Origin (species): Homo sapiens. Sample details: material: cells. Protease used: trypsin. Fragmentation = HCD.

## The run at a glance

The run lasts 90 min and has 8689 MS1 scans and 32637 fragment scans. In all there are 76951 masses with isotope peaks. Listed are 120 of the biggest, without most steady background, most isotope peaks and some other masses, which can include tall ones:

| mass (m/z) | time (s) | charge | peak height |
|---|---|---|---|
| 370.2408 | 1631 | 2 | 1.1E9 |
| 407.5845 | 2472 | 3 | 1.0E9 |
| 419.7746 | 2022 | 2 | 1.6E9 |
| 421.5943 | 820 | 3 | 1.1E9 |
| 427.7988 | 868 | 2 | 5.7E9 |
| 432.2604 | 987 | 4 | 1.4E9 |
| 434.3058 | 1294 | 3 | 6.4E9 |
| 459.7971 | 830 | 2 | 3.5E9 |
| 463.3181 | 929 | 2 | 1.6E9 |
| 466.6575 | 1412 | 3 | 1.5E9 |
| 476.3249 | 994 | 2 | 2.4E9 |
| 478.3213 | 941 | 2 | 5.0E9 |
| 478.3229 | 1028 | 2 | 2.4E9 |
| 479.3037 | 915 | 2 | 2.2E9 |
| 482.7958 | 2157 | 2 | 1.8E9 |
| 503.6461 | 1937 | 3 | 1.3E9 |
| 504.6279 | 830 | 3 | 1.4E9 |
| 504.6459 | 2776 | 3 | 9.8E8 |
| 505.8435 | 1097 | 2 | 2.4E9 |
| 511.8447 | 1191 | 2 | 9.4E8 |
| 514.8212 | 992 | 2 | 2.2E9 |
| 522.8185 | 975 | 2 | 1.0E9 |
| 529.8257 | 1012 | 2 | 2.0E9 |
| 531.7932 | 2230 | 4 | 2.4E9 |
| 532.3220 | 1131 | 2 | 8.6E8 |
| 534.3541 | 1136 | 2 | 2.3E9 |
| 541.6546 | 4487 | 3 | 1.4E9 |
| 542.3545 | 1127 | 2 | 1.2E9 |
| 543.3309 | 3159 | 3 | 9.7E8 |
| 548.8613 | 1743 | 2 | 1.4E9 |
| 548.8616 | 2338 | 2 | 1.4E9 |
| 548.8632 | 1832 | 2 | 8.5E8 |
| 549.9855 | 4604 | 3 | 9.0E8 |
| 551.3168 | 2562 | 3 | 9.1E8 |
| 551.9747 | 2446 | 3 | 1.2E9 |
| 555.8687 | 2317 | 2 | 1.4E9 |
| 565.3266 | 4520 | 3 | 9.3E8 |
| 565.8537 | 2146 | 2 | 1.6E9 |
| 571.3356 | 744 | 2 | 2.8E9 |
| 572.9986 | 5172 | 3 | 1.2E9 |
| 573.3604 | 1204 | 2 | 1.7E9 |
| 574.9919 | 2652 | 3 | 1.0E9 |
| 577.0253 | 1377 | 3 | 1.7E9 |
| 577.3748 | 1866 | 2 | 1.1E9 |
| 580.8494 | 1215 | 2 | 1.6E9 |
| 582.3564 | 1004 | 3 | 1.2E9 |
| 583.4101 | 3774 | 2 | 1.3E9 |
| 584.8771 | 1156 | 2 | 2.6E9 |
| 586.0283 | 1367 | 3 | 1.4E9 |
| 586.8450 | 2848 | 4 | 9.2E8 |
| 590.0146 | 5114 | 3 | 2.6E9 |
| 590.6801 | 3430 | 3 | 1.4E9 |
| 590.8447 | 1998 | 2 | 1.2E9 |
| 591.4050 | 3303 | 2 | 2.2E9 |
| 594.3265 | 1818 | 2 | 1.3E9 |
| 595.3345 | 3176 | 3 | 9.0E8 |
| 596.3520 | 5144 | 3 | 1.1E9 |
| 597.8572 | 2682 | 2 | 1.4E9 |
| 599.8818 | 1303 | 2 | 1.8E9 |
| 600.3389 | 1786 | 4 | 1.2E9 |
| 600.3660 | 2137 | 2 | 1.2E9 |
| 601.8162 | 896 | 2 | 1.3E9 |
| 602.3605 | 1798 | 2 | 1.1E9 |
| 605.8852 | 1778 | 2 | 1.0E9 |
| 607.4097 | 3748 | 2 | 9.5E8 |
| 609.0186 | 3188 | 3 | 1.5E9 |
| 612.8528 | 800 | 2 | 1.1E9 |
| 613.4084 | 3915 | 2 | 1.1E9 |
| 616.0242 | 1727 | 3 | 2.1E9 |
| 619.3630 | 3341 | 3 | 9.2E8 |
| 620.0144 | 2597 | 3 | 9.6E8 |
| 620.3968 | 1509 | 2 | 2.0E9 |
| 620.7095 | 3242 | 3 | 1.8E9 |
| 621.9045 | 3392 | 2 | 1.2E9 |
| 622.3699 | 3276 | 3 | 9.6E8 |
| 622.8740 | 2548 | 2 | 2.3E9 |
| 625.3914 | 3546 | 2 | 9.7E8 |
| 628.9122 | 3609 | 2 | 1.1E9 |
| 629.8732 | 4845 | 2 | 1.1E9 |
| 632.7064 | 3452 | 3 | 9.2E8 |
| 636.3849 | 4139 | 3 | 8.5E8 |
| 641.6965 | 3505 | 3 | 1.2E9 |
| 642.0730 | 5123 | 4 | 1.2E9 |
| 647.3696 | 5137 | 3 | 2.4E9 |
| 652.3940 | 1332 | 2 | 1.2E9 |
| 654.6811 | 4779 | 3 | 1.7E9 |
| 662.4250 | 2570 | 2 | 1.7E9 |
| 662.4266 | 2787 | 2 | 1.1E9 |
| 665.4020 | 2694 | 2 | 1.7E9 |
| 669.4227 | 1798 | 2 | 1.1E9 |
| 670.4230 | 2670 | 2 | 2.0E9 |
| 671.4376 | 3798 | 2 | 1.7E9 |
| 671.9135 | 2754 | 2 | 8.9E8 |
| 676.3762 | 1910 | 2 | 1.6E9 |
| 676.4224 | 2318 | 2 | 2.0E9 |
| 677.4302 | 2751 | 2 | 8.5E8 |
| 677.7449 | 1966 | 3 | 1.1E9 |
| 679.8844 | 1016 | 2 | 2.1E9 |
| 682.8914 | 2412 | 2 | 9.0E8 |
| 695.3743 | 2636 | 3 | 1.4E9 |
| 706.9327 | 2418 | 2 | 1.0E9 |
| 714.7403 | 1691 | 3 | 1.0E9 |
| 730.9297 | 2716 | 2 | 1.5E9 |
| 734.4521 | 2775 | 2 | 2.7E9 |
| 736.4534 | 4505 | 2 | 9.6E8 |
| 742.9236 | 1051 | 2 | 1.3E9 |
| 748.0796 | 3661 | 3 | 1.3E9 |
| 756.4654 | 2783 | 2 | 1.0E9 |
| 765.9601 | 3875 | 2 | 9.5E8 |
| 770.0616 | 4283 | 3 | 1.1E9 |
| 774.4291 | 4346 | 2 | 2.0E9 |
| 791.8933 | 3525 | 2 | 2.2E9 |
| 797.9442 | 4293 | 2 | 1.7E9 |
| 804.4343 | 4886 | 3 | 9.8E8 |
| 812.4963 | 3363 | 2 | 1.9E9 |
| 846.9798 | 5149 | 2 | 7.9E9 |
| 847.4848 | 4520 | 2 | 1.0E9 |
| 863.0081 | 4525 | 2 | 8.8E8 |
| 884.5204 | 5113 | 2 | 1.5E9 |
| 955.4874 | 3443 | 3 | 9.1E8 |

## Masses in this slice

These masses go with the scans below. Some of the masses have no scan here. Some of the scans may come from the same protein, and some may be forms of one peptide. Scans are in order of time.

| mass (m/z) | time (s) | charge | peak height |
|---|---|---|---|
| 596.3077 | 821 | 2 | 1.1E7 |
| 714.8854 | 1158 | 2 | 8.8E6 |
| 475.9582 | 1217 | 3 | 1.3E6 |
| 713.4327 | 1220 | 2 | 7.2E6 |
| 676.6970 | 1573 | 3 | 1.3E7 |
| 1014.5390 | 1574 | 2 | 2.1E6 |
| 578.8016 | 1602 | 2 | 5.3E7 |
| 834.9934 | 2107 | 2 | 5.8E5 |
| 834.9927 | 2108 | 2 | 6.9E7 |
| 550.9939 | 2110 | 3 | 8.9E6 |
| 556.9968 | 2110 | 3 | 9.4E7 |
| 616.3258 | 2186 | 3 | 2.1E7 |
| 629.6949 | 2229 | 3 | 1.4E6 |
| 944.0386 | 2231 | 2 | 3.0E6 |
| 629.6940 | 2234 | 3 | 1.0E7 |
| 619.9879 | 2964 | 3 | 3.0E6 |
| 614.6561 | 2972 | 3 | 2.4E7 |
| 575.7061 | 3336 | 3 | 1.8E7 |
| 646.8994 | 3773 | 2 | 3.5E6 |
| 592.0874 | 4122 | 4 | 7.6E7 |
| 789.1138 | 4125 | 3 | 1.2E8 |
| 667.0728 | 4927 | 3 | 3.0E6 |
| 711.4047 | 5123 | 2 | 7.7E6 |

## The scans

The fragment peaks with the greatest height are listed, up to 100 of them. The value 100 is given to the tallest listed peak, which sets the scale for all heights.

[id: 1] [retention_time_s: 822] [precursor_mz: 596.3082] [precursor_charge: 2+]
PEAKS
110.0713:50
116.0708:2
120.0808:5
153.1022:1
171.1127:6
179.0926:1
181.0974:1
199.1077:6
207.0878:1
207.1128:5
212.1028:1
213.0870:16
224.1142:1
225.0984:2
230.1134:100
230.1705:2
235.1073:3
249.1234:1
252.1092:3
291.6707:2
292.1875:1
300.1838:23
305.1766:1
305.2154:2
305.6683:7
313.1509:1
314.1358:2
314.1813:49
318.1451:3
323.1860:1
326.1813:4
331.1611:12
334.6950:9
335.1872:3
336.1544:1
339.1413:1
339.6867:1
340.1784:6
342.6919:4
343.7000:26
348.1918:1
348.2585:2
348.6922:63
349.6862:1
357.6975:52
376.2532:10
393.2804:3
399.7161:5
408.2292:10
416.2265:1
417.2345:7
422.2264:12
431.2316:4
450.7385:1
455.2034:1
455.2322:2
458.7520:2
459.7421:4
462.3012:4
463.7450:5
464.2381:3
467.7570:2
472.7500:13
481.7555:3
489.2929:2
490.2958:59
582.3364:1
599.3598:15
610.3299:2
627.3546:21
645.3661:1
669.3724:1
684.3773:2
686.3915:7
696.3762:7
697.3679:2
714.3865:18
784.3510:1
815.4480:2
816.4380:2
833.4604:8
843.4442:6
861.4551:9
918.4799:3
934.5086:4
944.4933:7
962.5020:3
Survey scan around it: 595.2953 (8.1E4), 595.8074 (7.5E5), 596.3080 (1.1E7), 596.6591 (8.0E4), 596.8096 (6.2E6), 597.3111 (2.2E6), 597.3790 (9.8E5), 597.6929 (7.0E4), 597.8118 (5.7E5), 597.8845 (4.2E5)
Best candidate: not identified

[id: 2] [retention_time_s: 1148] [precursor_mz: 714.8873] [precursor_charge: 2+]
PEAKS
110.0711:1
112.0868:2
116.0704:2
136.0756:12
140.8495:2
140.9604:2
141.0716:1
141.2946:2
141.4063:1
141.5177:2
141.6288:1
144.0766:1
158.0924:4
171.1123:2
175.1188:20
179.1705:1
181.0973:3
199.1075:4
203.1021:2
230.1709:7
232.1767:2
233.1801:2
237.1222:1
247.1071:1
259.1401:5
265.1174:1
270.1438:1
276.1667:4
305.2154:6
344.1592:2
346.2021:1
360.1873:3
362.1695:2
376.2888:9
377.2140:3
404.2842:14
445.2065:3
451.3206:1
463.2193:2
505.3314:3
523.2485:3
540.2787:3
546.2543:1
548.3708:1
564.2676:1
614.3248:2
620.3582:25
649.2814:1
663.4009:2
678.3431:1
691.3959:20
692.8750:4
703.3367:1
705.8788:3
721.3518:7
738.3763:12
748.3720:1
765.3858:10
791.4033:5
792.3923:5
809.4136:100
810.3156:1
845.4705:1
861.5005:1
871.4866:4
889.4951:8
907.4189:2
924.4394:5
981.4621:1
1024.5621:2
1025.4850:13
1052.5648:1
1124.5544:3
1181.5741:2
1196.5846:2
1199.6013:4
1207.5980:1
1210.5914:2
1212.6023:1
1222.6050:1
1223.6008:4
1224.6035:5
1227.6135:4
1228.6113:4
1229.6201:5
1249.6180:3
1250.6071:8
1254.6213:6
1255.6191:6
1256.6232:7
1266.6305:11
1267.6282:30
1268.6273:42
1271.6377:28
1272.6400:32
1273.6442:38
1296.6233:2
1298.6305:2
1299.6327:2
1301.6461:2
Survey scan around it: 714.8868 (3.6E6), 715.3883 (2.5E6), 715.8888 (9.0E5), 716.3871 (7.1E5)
Best candidate: (+304.21)-VTDAPTYTTR
Assignment confidence: almost certain
Also possible: none in contention
Annotation:
imm(R-NH3) 112.0868
imm(Y) 136.0756
y1-NH3 158.0924
int PT-CO 171.1123
y1 175.1188
int PT-H2O 181.0973
int PT 199.1075
int TT 203.1021
int TY-CO 237.1222
int TY-H2O 247.1071
y2-NH3 259.1401
int TY 265.1174
int APT 270.1438
y2 276.1667
cleaved tag 305.2154
int PTY-H2O 344.1592
y3-NH3 360.1873
int PTY 362.1695
a1 376.2888
y3 377.2140
b1 404.2842
int PTYT 463.2193
b2 505.3314
y4-NH3 523.2485
y4 540.2787
int PTYTT 564.2676
b3 620.3582
a4 663.4009
b4 691.3959
precursor-H2O^2 705.8788
y6-NH3 721.3518
y6 738.3763
y7-H2O 791.4033
y7-NH3 792.3923
y7 809.4136
a6 861.5005
b6-H2O 871.4866
b6 889.4951
y8-NH3 907.4189
y8 924.4394
a7 1024.5621
y9 1025.4850
b7 1052.5648

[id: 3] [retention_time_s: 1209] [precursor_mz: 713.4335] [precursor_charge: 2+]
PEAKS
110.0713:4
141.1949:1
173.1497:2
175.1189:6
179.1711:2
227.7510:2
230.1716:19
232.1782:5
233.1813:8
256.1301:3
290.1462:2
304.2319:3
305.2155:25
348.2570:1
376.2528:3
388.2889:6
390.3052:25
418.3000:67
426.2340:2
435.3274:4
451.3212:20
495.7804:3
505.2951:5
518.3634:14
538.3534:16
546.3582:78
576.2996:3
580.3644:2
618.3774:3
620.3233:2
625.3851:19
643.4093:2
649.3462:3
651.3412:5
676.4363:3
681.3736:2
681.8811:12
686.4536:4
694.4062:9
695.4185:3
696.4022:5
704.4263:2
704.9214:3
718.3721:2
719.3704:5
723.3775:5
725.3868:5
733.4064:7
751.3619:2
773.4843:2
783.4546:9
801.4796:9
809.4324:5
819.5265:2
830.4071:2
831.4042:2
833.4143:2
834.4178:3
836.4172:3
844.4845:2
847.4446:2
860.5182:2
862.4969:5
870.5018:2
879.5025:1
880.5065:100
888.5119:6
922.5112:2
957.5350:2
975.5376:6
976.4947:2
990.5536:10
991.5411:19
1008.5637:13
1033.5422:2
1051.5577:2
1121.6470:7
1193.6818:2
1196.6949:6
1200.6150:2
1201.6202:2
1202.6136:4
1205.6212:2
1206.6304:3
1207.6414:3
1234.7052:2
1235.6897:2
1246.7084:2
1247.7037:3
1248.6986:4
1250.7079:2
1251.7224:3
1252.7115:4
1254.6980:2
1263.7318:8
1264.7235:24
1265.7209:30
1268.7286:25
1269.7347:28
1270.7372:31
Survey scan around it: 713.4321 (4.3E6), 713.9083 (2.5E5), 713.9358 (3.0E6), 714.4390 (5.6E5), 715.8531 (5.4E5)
Best candidate: (+304.21)-LQPASSSK(+304.21)
Assignment confidence: almost certain
Also possible: none in contention
Annotation:
int PAS 256.1301
cleaved tag 305.2155
a1 390.3052
b1 418.3000
y1 451.3212
y7-H2O^2 495.7804
a2 518.3634
y2 538.3534
b2 546.3582
y3 625.3851
b3 643.4093
y4-H2O 694.4062
precursor-H2O^2 704.4263
precursor-NH3^2 704.9214
a5 773.4843
y5 783.4546
b5 801.4796
a6 860.5182
y6-H2O 862.4969
b6-H2O 870.5018
y6 880.5065
b6 888.5119
b7-H2O 957.5350
b7 975.5376
y7-H2O 990.5536
y7-NH3 991.5411
y7 1008.5637

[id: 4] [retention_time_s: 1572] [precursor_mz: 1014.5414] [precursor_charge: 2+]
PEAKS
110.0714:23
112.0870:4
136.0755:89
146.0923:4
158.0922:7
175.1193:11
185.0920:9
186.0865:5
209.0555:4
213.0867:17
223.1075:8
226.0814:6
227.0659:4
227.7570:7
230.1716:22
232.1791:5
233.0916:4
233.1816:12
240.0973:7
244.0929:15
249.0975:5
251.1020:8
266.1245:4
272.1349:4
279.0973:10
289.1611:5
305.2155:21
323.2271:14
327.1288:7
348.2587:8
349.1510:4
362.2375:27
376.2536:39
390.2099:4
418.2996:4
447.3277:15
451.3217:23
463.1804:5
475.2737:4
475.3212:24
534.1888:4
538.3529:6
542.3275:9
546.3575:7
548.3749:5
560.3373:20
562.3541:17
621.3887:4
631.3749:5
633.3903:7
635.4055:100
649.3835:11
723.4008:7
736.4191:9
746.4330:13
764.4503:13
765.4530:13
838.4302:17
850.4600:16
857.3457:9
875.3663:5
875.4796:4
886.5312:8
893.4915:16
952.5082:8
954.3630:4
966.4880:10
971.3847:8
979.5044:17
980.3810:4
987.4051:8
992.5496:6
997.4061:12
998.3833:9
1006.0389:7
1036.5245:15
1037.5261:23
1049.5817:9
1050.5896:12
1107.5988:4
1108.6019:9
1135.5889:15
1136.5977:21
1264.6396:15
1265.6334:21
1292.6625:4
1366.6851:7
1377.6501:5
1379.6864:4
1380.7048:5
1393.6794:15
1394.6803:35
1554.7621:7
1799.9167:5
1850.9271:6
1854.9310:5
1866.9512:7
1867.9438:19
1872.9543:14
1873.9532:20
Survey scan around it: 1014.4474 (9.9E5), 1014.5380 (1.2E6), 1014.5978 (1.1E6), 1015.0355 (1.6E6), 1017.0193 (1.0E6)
Best candidate: (+304.21)-GISSSNEGVEEPSK(+304.21)
Assignment confidence: almost certain
Also possible: none in contention
Annotation:
cleaved tag 305.2155
b1 362.2375
a2 447.3277
y1 451.3217
b2 475.3212
y2 538.3529
b3 562.3541
a4 621.3887
b4-H2O 631.3749
y3 635.4055
b4 649.3835
b5 736.4191
y4-H2O 746.4330
y4 764.4503
b6 850.4600
y5-H2O 875.4796
y5 893.4915
b7 979.5044
y6 992.5496
precursor-NH3^2 1006.0389
b8 1036.5245
y7 1049.5817
y7 iso1 1050.5896
a9 1107.5988
b9 1135.5889
b10 1264.6396
b10 iso1 1265.6334
y9 1292.6625
y10 1379.6864
b11 1393.6794

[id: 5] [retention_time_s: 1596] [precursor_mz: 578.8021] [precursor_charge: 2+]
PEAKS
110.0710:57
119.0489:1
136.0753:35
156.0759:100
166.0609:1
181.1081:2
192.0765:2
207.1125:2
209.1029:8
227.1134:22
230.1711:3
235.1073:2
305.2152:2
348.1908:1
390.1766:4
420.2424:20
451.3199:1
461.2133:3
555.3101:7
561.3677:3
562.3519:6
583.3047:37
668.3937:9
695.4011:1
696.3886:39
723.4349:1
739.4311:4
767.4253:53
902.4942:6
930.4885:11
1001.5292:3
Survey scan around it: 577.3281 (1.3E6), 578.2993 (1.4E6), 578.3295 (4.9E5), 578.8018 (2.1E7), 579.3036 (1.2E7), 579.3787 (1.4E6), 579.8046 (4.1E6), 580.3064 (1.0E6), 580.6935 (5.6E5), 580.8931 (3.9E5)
Best candidate: (+304.21)-DYIAYAH
Assignment confidence: almost certain
Also possible: none in contention
Annotation:
imm(H) 110.0710
imm(Y) 136.0753
y1 156.0759
int AY-CO 207.1125
y2-H2O 209.1029
y2 227.1134
int AY 235.1073
cleaved tag 305.2152
int YIA 348.1908
y3 390.1766
b1 420.2424
y4 461.2133
a2 555.3101
b2 583.3047
a3 668.3937
b3 696.3886
a4 739.4311
b4 767.4253
a5 902.4942
b5 930.4885
b6 1001.5292

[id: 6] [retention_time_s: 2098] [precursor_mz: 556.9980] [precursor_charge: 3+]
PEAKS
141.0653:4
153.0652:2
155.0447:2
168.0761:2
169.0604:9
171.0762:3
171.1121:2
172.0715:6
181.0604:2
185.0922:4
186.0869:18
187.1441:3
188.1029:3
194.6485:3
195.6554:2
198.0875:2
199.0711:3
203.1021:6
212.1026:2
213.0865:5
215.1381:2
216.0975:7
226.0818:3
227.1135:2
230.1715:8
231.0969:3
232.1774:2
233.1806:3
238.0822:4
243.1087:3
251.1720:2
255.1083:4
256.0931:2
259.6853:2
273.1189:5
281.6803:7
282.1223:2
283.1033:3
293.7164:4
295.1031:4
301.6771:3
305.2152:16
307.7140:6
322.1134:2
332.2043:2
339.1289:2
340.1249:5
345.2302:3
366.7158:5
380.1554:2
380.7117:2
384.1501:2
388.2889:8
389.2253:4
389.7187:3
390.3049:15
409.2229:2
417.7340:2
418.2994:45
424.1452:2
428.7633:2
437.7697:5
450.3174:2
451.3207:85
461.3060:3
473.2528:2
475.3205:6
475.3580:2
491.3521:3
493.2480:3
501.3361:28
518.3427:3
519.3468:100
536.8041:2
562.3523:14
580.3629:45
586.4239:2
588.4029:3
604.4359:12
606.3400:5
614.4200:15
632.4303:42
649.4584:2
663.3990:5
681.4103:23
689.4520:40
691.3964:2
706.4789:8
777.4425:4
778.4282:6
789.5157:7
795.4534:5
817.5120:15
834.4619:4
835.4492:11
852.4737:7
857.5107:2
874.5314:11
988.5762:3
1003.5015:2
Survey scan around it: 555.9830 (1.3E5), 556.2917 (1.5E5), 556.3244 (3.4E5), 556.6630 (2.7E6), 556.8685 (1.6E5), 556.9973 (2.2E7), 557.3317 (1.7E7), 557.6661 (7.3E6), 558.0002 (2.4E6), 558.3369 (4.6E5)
Best candidate: (+304.21)-ITIGQGNTEK(+304.21)
Assignment confidence: almost certain
Also possible: none in contention
Annotation:
int IG 171.1121
int GN 172.0715
int GQ 186.0869
int TI-CO 187.1441
int NT-CO 188.1029
int NT-H2O 198.0875
int TE-CO 203.1021
int TE-H2O 213.0865
int TI 215.1381
int NT 216.0975
int TE 231.0969
int GQG 243.1087
int GNT-H2O 255.1083
int GNT 273.1189
y2-H2O^2 281.6803
cleaved tag 305.2152
y3-H2O^2 332.2043
y4-H2O^2 389.2253
y4-NH3^2 389.7187
a1 390.3049
y5-H2O^2 417.7340
b1 418.2994
y1 451.3207
a2 491.3521
b2-H2O 501.3361
b2 519.3468
y2-H2O 562.3523
y2 580.3629
a3 604.4359
b3-H2O 614.4200
b3 632.4303
y3-H2O 663.3990
y3 681.4103
b4 689.4520
y4-H2O 777.4425
y4-NH3 778.4282
a5 789.5157
y4 795.4534
b5 817.5120
y5-H2O 834.4619
y5-NH3 835.4492
y5 852.4737
b6-NH3 857.5107
b6 874.5314
b7 988.5762

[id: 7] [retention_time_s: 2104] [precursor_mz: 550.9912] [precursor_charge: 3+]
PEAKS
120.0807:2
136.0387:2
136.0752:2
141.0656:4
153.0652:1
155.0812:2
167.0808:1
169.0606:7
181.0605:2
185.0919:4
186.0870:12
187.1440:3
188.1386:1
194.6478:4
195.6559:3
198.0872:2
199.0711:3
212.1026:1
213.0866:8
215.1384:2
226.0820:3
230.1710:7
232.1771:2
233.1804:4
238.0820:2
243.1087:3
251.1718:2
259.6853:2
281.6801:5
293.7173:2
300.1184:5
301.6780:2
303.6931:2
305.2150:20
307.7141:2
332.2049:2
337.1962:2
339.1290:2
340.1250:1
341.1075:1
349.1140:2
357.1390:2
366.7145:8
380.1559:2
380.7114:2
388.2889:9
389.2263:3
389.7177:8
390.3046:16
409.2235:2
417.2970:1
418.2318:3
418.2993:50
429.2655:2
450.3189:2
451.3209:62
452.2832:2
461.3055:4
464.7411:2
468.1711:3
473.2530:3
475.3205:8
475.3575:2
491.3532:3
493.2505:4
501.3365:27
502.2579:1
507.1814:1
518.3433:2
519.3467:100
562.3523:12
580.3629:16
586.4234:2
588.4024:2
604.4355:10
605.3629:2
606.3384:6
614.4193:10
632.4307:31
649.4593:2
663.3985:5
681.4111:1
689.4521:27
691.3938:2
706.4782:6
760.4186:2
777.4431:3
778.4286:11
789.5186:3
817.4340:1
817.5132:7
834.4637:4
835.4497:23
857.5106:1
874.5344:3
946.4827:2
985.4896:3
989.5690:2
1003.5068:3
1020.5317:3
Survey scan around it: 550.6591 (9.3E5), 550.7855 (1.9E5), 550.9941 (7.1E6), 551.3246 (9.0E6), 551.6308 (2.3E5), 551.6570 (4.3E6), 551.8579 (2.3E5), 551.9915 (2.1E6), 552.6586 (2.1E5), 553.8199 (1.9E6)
Best candidate: none found

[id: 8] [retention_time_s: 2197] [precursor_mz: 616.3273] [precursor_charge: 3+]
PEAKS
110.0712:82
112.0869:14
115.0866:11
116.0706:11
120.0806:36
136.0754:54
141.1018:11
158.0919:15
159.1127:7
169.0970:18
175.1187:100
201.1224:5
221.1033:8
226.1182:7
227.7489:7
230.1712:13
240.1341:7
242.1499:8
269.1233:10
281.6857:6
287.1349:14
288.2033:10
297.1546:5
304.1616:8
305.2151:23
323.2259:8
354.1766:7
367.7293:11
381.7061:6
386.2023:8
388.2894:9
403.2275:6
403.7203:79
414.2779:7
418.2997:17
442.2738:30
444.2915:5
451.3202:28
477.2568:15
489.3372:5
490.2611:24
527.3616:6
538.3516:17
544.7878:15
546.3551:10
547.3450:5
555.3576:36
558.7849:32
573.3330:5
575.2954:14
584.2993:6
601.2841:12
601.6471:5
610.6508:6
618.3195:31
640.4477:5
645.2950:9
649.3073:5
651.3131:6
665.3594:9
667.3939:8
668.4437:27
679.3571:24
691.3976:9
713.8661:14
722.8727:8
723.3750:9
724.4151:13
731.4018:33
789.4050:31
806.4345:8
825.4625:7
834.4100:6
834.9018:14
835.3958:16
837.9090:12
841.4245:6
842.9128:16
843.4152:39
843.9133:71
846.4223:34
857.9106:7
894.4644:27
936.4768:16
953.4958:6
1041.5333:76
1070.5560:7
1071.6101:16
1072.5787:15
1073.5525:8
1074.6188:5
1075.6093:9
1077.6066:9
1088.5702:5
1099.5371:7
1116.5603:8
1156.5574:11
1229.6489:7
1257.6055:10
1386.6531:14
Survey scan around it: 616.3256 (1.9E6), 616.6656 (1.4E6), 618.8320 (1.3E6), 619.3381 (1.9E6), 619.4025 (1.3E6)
Best candidate: (+304.21)-RETDFYLQSVER
Assignment confidence: almost certain
Also possible: none in contention
Annotation:
imm(R-NH3) 112.0869
imm(F) 120.0806
imm(Y) 136.0754
y1-NH3 158.0919
y1 175.1187
int LQ 242.1499
y2-NH3 287.1349
y2 304.1616
cleaved tag 305.2151
y3-NH3 386.2023
y3 403.2275
b4^2 403.7203
b5^2 477.2568
y4 490.2611
b6^2 558.7849
b2-NH3 573.3330
y5-NH3 601.2841
precursor-NH3^3 610.6508
y5 618.3195
b8^2 679.3571
b3 691.3976
b9-H2O^2 713.8661
b9^2 722.8727
b9^2 iso1 723.3750
y6 731.4018
b4-NH3 789.4050
b4 806.4345
y7 894.4644
b5-NH3 936.4768
b5 953.4958
y8 1041.5333
a6 1088.5702
b6-NH3 1099.5371
b6 1116.5603
y9 1156.5574
b7 1229.6489
y10 1257.6055
y11 1386.6531

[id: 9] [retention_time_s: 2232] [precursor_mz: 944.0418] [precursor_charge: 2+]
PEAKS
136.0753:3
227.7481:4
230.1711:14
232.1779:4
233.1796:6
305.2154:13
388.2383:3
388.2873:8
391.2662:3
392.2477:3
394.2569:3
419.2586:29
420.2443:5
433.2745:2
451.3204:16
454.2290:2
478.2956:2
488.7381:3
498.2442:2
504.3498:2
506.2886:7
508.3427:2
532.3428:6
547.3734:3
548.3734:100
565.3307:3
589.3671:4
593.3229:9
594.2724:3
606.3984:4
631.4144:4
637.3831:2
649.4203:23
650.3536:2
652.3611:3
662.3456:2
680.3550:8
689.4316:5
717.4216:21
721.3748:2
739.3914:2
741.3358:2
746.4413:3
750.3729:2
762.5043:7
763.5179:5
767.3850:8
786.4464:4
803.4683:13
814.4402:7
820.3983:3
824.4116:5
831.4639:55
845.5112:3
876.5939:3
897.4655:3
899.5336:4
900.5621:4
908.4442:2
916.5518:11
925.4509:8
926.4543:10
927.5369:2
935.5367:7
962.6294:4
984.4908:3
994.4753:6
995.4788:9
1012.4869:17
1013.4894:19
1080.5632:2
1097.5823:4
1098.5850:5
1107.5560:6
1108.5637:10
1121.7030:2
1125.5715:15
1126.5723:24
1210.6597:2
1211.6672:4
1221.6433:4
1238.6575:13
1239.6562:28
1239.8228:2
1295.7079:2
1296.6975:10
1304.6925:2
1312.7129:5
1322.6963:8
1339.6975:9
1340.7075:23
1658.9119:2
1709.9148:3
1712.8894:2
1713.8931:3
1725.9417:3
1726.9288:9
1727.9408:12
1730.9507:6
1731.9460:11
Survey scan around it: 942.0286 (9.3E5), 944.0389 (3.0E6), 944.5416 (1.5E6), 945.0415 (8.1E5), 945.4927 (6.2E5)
Best candidate: (+304.21)-NSSSSGTSLLTPK(+304.21)
Assignment confidence: almost certain
Also possible: none in contention
Annotation:
cleaved tag 305.2154
a1 391.2662
b1 419.2586
y1 451.3204
a2 478.2956
b2 506.2886
y7^2 532.3428
y2 548.3734
a3 565.3307
b3 593.3229
y3-H2O 631.4144
y3 649.4203
a4 652.3611
b4-H2O 662.3456
b4 680.3550
a5 739.3914
y4 762.5043
b5 767.3850
b6 824.4116
a7 897.4655
b7 925.4509
b7 iso1 926.4543
y6 962.6294
a8 984.4908
b8-H2O 994.4753
b8 1012.4869
b8 iso1 1013.4894
a9 1097.5823
a9 iso1 1098.5850
b9-H2O 1107.5560
b9 1125.5715
a10 1210.6597
b10 1238.6575
b11 1339.6975

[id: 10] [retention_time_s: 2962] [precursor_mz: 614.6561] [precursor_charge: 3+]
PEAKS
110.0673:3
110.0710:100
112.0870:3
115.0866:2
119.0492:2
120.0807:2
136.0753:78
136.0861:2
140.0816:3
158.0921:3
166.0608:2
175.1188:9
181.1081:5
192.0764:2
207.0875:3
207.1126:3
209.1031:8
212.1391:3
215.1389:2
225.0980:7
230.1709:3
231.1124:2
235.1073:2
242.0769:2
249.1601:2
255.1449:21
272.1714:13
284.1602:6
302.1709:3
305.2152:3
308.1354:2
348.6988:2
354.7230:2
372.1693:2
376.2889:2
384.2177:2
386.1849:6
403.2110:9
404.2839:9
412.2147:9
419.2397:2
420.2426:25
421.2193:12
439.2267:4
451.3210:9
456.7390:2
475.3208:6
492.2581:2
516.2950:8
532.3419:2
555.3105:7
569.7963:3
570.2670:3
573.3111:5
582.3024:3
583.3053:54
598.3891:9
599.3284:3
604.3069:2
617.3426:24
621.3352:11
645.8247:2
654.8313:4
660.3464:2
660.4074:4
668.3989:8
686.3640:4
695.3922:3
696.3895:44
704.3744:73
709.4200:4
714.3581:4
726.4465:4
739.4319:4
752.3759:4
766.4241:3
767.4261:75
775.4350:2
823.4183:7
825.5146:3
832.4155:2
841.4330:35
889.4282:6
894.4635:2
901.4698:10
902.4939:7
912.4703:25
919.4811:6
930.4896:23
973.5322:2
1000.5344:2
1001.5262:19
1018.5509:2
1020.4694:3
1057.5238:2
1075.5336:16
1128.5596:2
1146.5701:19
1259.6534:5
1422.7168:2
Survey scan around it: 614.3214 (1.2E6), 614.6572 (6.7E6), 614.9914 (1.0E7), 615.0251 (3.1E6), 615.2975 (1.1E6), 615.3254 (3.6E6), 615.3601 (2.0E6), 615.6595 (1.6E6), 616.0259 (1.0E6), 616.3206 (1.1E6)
Against scan 5, the neutral mass is about 685.36 Da heavier. Shared peaks include that scan's b1, b2, b3, b4, b5 and b6. Shifted by that mass: scan 5's y1 to 841.4330 (y7 here), y2 to 912.4703 (y8 here), y3 to 1075.5336 (y9 here), y4 to 1146.5701 (y10 here).
Best candidate: (+304.21)-DYIAYAHSTIMPR
Assignment confidence: almost certain
Also possible: none in contention
Annotation:
imm(H) 110.0710
imm(R-NH3) 112.0870
imm(Y) 136.0753
y1-NH3 158.0921
y1 175.1188
int AH-CO 181.1081
int HS-H2O 207.0875
int AY-CO 207.1126
int AH 209.1031
int TI 215.1389
int HS 225.0980
int AY 235.1073
y2-NH3 255.1449
y2 272.1714
int STI-H2O 284.1602
int STI 302.1709
cleaved tag 305.2152
int YAH 372.1693
y3-NH3 386.1849
y3 403.2110
y7-H2O^2 412.2147
b1 420.2426
y7^2 421.2193
int HSTI 439.2267
y8^2 456.7390
y4 516.2950
a2 555.3105
b7^2 569.7963
b2 583.3053
y5-H2O 599.3284
b8-H2O^2 604.3069
y5 617.3426
b9-H2O^2 654.8313
a3 668.3989
y6-H2O 686.3640
b3 696.3895
y6 704.3744
a4 739.4319
b4 767.4261
y7-H2O 823.4183
y7 841.4330
y8-H2O 894.4635
a5 902.4939
y8 912.4703
b5 930.4896
a6 973.5322
b6 1001.5262
y9-H2O 1057.5238
y9 1075.5336
y10-H2O 1128.5596
y10 1146.5701
y11 1259.6534
y12 1422.7168
Looks chimeric with: (+304.21)-MGQMAMGGAMGINNR [z=3] - y5 573.3111, b3 621.3352, b4 752.3759, y9 889.4282, y10 1020.4694

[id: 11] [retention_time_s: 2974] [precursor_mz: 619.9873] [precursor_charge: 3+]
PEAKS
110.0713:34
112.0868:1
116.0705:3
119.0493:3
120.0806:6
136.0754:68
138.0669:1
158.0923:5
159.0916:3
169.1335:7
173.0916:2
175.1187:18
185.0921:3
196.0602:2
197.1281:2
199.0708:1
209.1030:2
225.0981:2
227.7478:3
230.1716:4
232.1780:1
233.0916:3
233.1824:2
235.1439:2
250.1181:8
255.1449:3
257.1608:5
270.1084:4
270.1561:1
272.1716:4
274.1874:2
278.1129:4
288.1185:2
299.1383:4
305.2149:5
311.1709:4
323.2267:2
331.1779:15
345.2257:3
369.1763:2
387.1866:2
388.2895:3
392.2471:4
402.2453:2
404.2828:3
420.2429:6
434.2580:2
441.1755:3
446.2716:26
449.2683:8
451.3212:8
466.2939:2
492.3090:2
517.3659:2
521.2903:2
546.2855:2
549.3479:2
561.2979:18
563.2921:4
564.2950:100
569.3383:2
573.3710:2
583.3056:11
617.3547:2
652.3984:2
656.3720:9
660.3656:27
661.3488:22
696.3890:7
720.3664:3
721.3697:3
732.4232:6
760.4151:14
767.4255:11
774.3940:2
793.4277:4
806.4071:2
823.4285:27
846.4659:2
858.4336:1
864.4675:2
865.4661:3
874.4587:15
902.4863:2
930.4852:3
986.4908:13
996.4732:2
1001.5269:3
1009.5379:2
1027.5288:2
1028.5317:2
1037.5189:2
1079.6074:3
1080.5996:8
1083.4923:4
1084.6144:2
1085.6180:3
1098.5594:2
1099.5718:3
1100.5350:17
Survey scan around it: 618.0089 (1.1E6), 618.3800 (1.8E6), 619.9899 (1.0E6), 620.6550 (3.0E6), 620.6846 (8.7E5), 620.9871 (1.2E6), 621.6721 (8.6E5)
Compared with scan 10, the neutral mass is about 15.99 Da heavier. Recurring here: that scan's b1, b2, b3, b4, b5, b6, y1 and y2. Shifted by that mass: scan 10's y6 to 720.3664.
Best candidate: (+304.21)-DYIAYAHSTIM(+15.99)PR
Assignment confidence: almost certain
Also possible: none in contention
Annotation:
imm(H) 110.0713
imm(R-NH3) 112.0868
imm(Y) 136.0754
y1-NH3 158.0923
y1 175.1187
y2-NH3 255.1449
y2 272.1716
cleaved tag 305.2149
a1 392.2471
b1 420.2429
y5-CH4SO 569.3383
b2 583.3056
y6-CH4SO 656.3720
b3 696.3890
y6 720.3664
b4 767.4255
y7-CH4SO 793.4277
y8-CH4SO 864.4675
b5 930.4852
b6 1001.5269
y9-CH4SO 1027.5288
y9-CH4SO iso1 1028.5317

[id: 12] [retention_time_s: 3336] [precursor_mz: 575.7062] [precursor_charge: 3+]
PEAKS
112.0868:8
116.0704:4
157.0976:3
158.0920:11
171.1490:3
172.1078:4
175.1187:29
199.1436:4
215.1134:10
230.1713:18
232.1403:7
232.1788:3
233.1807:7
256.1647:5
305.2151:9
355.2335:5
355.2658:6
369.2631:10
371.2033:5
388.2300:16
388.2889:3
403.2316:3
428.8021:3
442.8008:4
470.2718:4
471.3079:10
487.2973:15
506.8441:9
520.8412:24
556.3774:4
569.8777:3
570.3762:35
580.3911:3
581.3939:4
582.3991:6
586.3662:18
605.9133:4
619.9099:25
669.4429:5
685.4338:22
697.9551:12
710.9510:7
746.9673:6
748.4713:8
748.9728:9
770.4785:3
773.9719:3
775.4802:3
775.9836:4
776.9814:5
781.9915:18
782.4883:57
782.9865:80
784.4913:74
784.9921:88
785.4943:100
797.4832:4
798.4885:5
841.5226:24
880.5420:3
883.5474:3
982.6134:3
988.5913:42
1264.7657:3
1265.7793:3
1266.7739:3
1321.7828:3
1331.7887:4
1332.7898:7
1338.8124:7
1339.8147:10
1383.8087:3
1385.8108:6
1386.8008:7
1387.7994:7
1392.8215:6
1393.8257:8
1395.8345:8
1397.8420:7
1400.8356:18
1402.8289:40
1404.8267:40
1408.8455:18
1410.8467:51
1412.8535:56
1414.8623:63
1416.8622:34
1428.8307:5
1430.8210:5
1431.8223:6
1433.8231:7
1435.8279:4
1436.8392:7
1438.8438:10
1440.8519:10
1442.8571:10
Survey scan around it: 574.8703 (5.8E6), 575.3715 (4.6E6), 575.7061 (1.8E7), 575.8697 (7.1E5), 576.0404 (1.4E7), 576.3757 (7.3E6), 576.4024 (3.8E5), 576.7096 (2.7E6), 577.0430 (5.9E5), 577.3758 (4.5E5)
Best candidate: (+304.21)-K(+304.21)FGVVVVGVGR
Assignment confidence: almost certain
Also possible: none in contention
Annotation:
imm(R-NH3) 112.0868
y1-NH3 158.0920
y1 175.1187
y2-NH3 215.1134
y2 232.1403
int GVV 256.1647
cleaved tag 305.2151
int GVVV 355.2335
b1^2 369.2631
y4-NH3 371.2033
y4 388.2300
int FGVV 403.2316
b2^2 442.8008
y5-NH3 470.2718
b3^2 471.3079
y5 487.2973
b4^2 520.8412
b5^2 570.3762
y6 586.3662
b6^2 619.9099
b7^2 669.4429
y7 685.4338
b8^2 697.9551
y9 841.5226
y10 988.5913

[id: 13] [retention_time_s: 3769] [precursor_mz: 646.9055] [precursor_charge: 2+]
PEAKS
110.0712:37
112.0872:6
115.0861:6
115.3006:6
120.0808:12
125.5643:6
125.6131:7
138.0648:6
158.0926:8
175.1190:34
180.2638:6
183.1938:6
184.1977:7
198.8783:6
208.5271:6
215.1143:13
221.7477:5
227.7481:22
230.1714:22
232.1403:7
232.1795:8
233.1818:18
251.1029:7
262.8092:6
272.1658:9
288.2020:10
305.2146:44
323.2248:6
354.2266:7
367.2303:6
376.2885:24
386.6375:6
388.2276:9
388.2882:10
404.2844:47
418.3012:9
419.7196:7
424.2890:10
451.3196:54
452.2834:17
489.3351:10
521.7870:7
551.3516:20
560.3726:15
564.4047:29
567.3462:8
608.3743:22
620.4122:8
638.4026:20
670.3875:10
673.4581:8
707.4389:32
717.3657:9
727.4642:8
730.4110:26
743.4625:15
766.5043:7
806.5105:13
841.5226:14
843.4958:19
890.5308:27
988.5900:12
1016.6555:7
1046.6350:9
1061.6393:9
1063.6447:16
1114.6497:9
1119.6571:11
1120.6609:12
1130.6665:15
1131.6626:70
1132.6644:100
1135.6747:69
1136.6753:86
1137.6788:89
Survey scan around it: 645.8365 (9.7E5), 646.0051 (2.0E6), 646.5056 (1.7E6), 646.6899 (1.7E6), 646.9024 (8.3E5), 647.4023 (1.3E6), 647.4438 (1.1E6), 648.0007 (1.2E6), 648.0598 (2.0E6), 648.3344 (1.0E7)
Against scan 12, the neutral mass is about 432.30 Da lighter. The peaks in common include scan 12's y1, y2, y4 and y9.
Best candidate: (+304.21)-FGVVVVGVGR
Assignment confidence: almost certain
Also possible: none in contention
Annotation:
imm(R-NH3) 112.0872
imm(F) 120.0808
y1-NH3 158.0926
y1 175.1190
y2-NH3 215.1143
y2 232.1403
cleaved tag 305.2146
y4 388.2276
a1 424.2890
b1 452.2834
b3 608.3743
b4 707.4389
b5 806.5105
y9 841.5226

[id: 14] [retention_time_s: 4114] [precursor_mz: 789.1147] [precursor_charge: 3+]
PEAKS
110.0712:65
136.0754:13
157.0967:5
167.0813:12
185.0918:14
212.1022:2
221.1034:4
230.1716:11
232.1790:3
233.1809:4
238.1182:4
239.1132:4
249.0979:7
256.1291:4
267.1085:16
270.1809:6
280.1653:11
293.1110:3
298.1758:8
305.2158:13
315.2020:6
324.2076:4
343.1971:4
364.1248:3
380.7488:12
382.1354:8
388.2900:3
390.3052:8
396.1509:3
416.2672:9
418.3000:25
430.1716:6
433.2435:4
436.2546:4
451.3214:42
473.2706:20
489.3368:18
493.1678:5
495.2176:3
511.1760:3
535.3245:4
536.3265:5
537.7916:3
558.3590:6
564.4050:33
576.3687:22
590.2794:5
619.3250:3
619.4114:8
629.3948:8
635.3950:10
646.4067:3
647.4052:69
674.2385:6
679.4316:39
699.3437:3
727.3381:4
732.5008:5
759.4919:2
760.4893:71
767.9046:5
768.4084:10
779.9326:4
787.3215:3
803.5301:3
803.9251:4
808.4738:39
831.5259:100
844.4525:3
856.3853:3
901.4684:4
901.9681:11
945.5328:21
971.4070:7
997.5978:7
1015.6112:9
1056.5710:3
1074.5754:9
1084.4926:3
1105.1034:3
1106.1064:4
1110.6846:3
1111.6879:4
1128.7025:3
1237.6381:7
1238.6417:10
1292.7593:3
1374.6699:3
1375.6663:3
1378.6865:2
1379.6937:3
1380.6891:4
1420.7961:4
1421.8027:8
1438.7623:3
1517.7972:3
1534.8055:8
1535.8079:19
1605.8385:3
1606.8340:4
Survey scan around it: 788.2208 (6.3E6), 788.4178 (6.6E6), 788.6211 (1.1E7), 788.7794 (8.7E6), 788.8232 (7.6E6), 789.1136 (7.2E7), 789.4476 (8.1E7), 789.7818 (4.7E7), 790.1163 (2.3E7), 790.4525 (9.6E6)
Best candidate: (+304.21)-LASALAPSIYEHEDIK(+304.21)
Assignment confidence: almost certain
Also possible: none in contention
Annotation:
imm(H) 110.0712
imm(Y) 136.0754
int PS-CO 157.0967
int PS-H2O 167.0813
int PS 185.0918
int APS-H2O 238.1182
int EH-CO 239.1132
int EH-H2O 249.0979
int APS 256.1291
int EH 267.1085
int PSI-H2O 280.1653
int YE 293.1110
int PSI 298.1758
cleaved tag 305.2158
int ASAL 343.1971
int HED-H2O 364.1248
int HED 382.1354
a1 390.3052
int EHE 396.1509
b1 418.3000
int YEH 430.1716
y1 451.3214
y5^2 473.2706
b2 489.3368
int HEDI 495.2176
int EHED 511.1760
y6^2 537.7916
b3-H2O 558.3590
y2 564.4050
b3 576.3687
int PSIYE 590.2794
y7^2 619.3250
a4 619.4114
b4-H2O 629.3948
b4 647.4052
y3 679.4316
int PSIYEH 727.3381
b5 760.4893
y10^2 767.9046
a6 803.5301
y4 808.4738
b6 831.5259
b14^2 901.4684
y5 945.5328
b8-H2O 997.5978
b8 1015.6112
y6-H2O 1056.5710
y6 1074.5754
b9-H2O 1110.6846
b9-H2O iso1 1111.6879
b9 1128.7025
y7 1237.6381
y7 iso1 1238.6417
b11 1420.7961
y10 1534.8055
y11 1605.8385
y11 iso1 1606.8340

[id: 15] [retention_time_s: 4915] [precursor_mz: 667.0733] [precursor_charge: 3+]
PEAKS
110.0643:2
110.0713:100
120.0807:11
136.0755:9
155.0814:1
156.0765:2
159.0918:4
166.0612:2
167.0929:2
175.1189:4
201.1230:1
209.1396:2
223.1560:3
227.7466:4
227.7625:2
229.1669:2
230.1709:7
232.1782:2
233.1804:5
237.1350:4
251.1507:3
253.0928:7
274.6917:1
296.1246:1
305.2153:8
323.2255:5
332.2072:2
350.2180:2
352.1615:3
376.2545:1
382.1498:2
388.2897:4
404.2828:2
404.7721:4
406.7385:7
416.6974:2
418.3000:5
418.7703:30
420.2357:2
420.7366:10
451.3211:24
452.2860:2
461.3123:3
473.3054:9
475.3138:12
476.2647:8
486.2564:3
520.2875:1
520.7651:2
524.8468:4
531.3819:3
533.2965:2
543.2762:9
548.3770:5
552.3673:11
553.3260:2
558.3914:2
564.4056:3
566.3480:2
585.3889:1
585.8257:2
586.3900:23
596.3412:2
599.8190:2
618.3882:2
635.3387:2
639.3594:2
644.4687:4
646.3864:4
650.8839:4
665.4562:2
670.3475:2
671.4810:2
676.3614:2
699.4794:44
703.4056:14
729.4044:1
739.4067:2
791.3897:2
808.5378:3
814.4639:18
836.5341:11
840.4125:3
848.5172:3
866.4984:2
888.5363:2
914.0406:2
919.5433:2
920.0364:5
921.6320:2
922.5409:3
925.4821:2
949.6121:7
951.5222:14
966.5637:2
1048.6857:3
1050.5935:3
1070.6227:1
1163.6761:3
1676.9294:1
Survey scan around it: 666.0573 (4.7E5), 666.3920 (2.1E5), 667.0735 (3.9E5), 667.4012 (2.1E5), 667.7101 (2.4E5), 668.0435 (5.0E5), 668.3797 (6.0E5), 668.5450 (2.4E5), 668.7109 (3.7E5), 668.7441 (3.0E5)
Best candidate: (+304.21)-PALLHLVHDFTK(+304.21)
Assignment confidence: almost certain
Also possible: none in contention
Annotation:
imm(H) 110.0713
imm(F) 120.0807
int VH-CO 209.1396
int LH-CO 223.1560
int VH 237.1350
int LH 251.1507
int HD 253.0928
cleaved tag 305.2153
int HLV 350.2180
int VHD 352.1615
b5^2 418.7703
y1 451.3211
b2 473.3054
b6^2 475.3138
y5^2 476.2647
b7^2 524.8468
y2 552.3673
a3 558.3914
b3 586.3900
b9^2 650.8839
a4 671.4810
b4 699.4794
a5 808.5378
y4 814.4639
b5 836.5341
b6 949.6121
y5 951.5222
b7 1048.6857
y6 1050.5935
y7 1163.6761

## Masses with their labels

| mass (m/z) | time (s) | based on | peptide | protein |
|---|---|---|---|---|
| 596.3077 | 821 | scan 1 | unknown | - |
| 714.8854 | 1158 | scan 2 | (+304.21)-VTDAPTYTTR | CDKN2AIP |
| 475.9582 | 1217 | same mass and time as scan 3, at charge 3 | (+304.21)-LQPASSSK(+304.21) | GGA2 |
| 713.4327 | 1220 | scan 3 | (+304.21)-LQPASSSK(+304.21) | GGA2 |
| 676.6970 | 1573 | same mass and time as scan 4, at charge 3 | (+304.21)-GISSSNEGVEEPSK(+304.21) | CDKN2AIP |
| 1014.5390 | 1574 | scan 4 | (+304.21)-GISSSNEGVEEPSK(+304.21) | CDKN2AIP |
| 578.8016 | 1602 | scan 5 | (+304.21)-DYIAYAH | MCM4 |
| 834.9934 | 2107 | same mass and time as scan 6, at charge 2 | (+304.21)-ITIGQGNTEK(+304.21) | MTHFD1L |
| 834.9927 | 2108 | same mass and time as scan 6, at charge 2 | (+304.21)-ITIGQGNTEK(+304.21) | MTHFD1L |
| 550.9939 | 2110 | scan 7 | unknown | - |
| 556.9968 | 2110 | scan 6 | (+304.21)-ITIGQGNTEK(+304.21) | MTHFD1L |
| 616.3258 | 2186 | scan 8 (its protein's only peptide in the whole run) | (+304.21)-RETDFYLQSVER | ABT1 (rests on one peptide) |
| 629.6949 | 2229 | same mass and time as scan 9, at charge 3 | (+304.21)-NSSSSGTSLLTPK(+304.21) | CDKN2AIP |
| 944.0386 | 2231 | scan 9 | (+304.21)-NSSSSGTSLLTPK(+304.21) | CDKN2AIP |
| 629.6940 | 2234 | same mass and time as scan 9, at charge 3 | (+304.21)-NSSSSGTSLLTPK(+304.21) | CDKN2AIP |
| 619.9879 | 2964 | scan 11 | (+304.21)-DYIAYAHSTIM(+15.99)PR | MCM4 |
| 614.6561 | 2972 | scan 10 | (+304.21)-DYIAYAHSTIMPR | MCM4 |
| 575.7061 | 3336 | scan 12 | (+304.21)-K(+304.21)FGVVVVGVGR | BLVRA |
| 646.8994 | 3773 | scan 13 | (+304.21)-FGVVVVGVGR | BLVRA |
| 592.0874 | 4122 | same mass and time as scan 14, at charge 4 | (+304.21)-LASALAPSIYEHEDIK(+304.21) | MCM4 |
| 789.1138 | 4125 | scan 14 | (+304.21)-LASALAPSIYEHEDIK(+304.21) | MCM4 |
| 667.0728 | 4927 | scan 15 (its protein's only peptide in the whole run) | (+304.21)-PALLHLVHDFTK(+304.21) | SLC12A2 (rests on one peptide) |
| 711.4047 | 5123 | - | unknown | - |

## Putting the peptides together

- Scans 2, 4 and 9: 3 peptides of CDKN2A-interacting protein (CDKN2AIP, Q9NXV6). These scans cover residues 109-118, 129-142 and 336-348 of its 580 residues.
- Scans 5, 10, 11 and 14: 3 peptides of DNA replication licensing factor MCM4 (MCM4, P33991). These scans cover residues 462-477 and 689-701 of its 863 residues.
- Scans 12 and 13: 2 peptides of Biliverdin reductase A (BLVRA, P53004). These scans cover residues 8-18 of its 296 residues.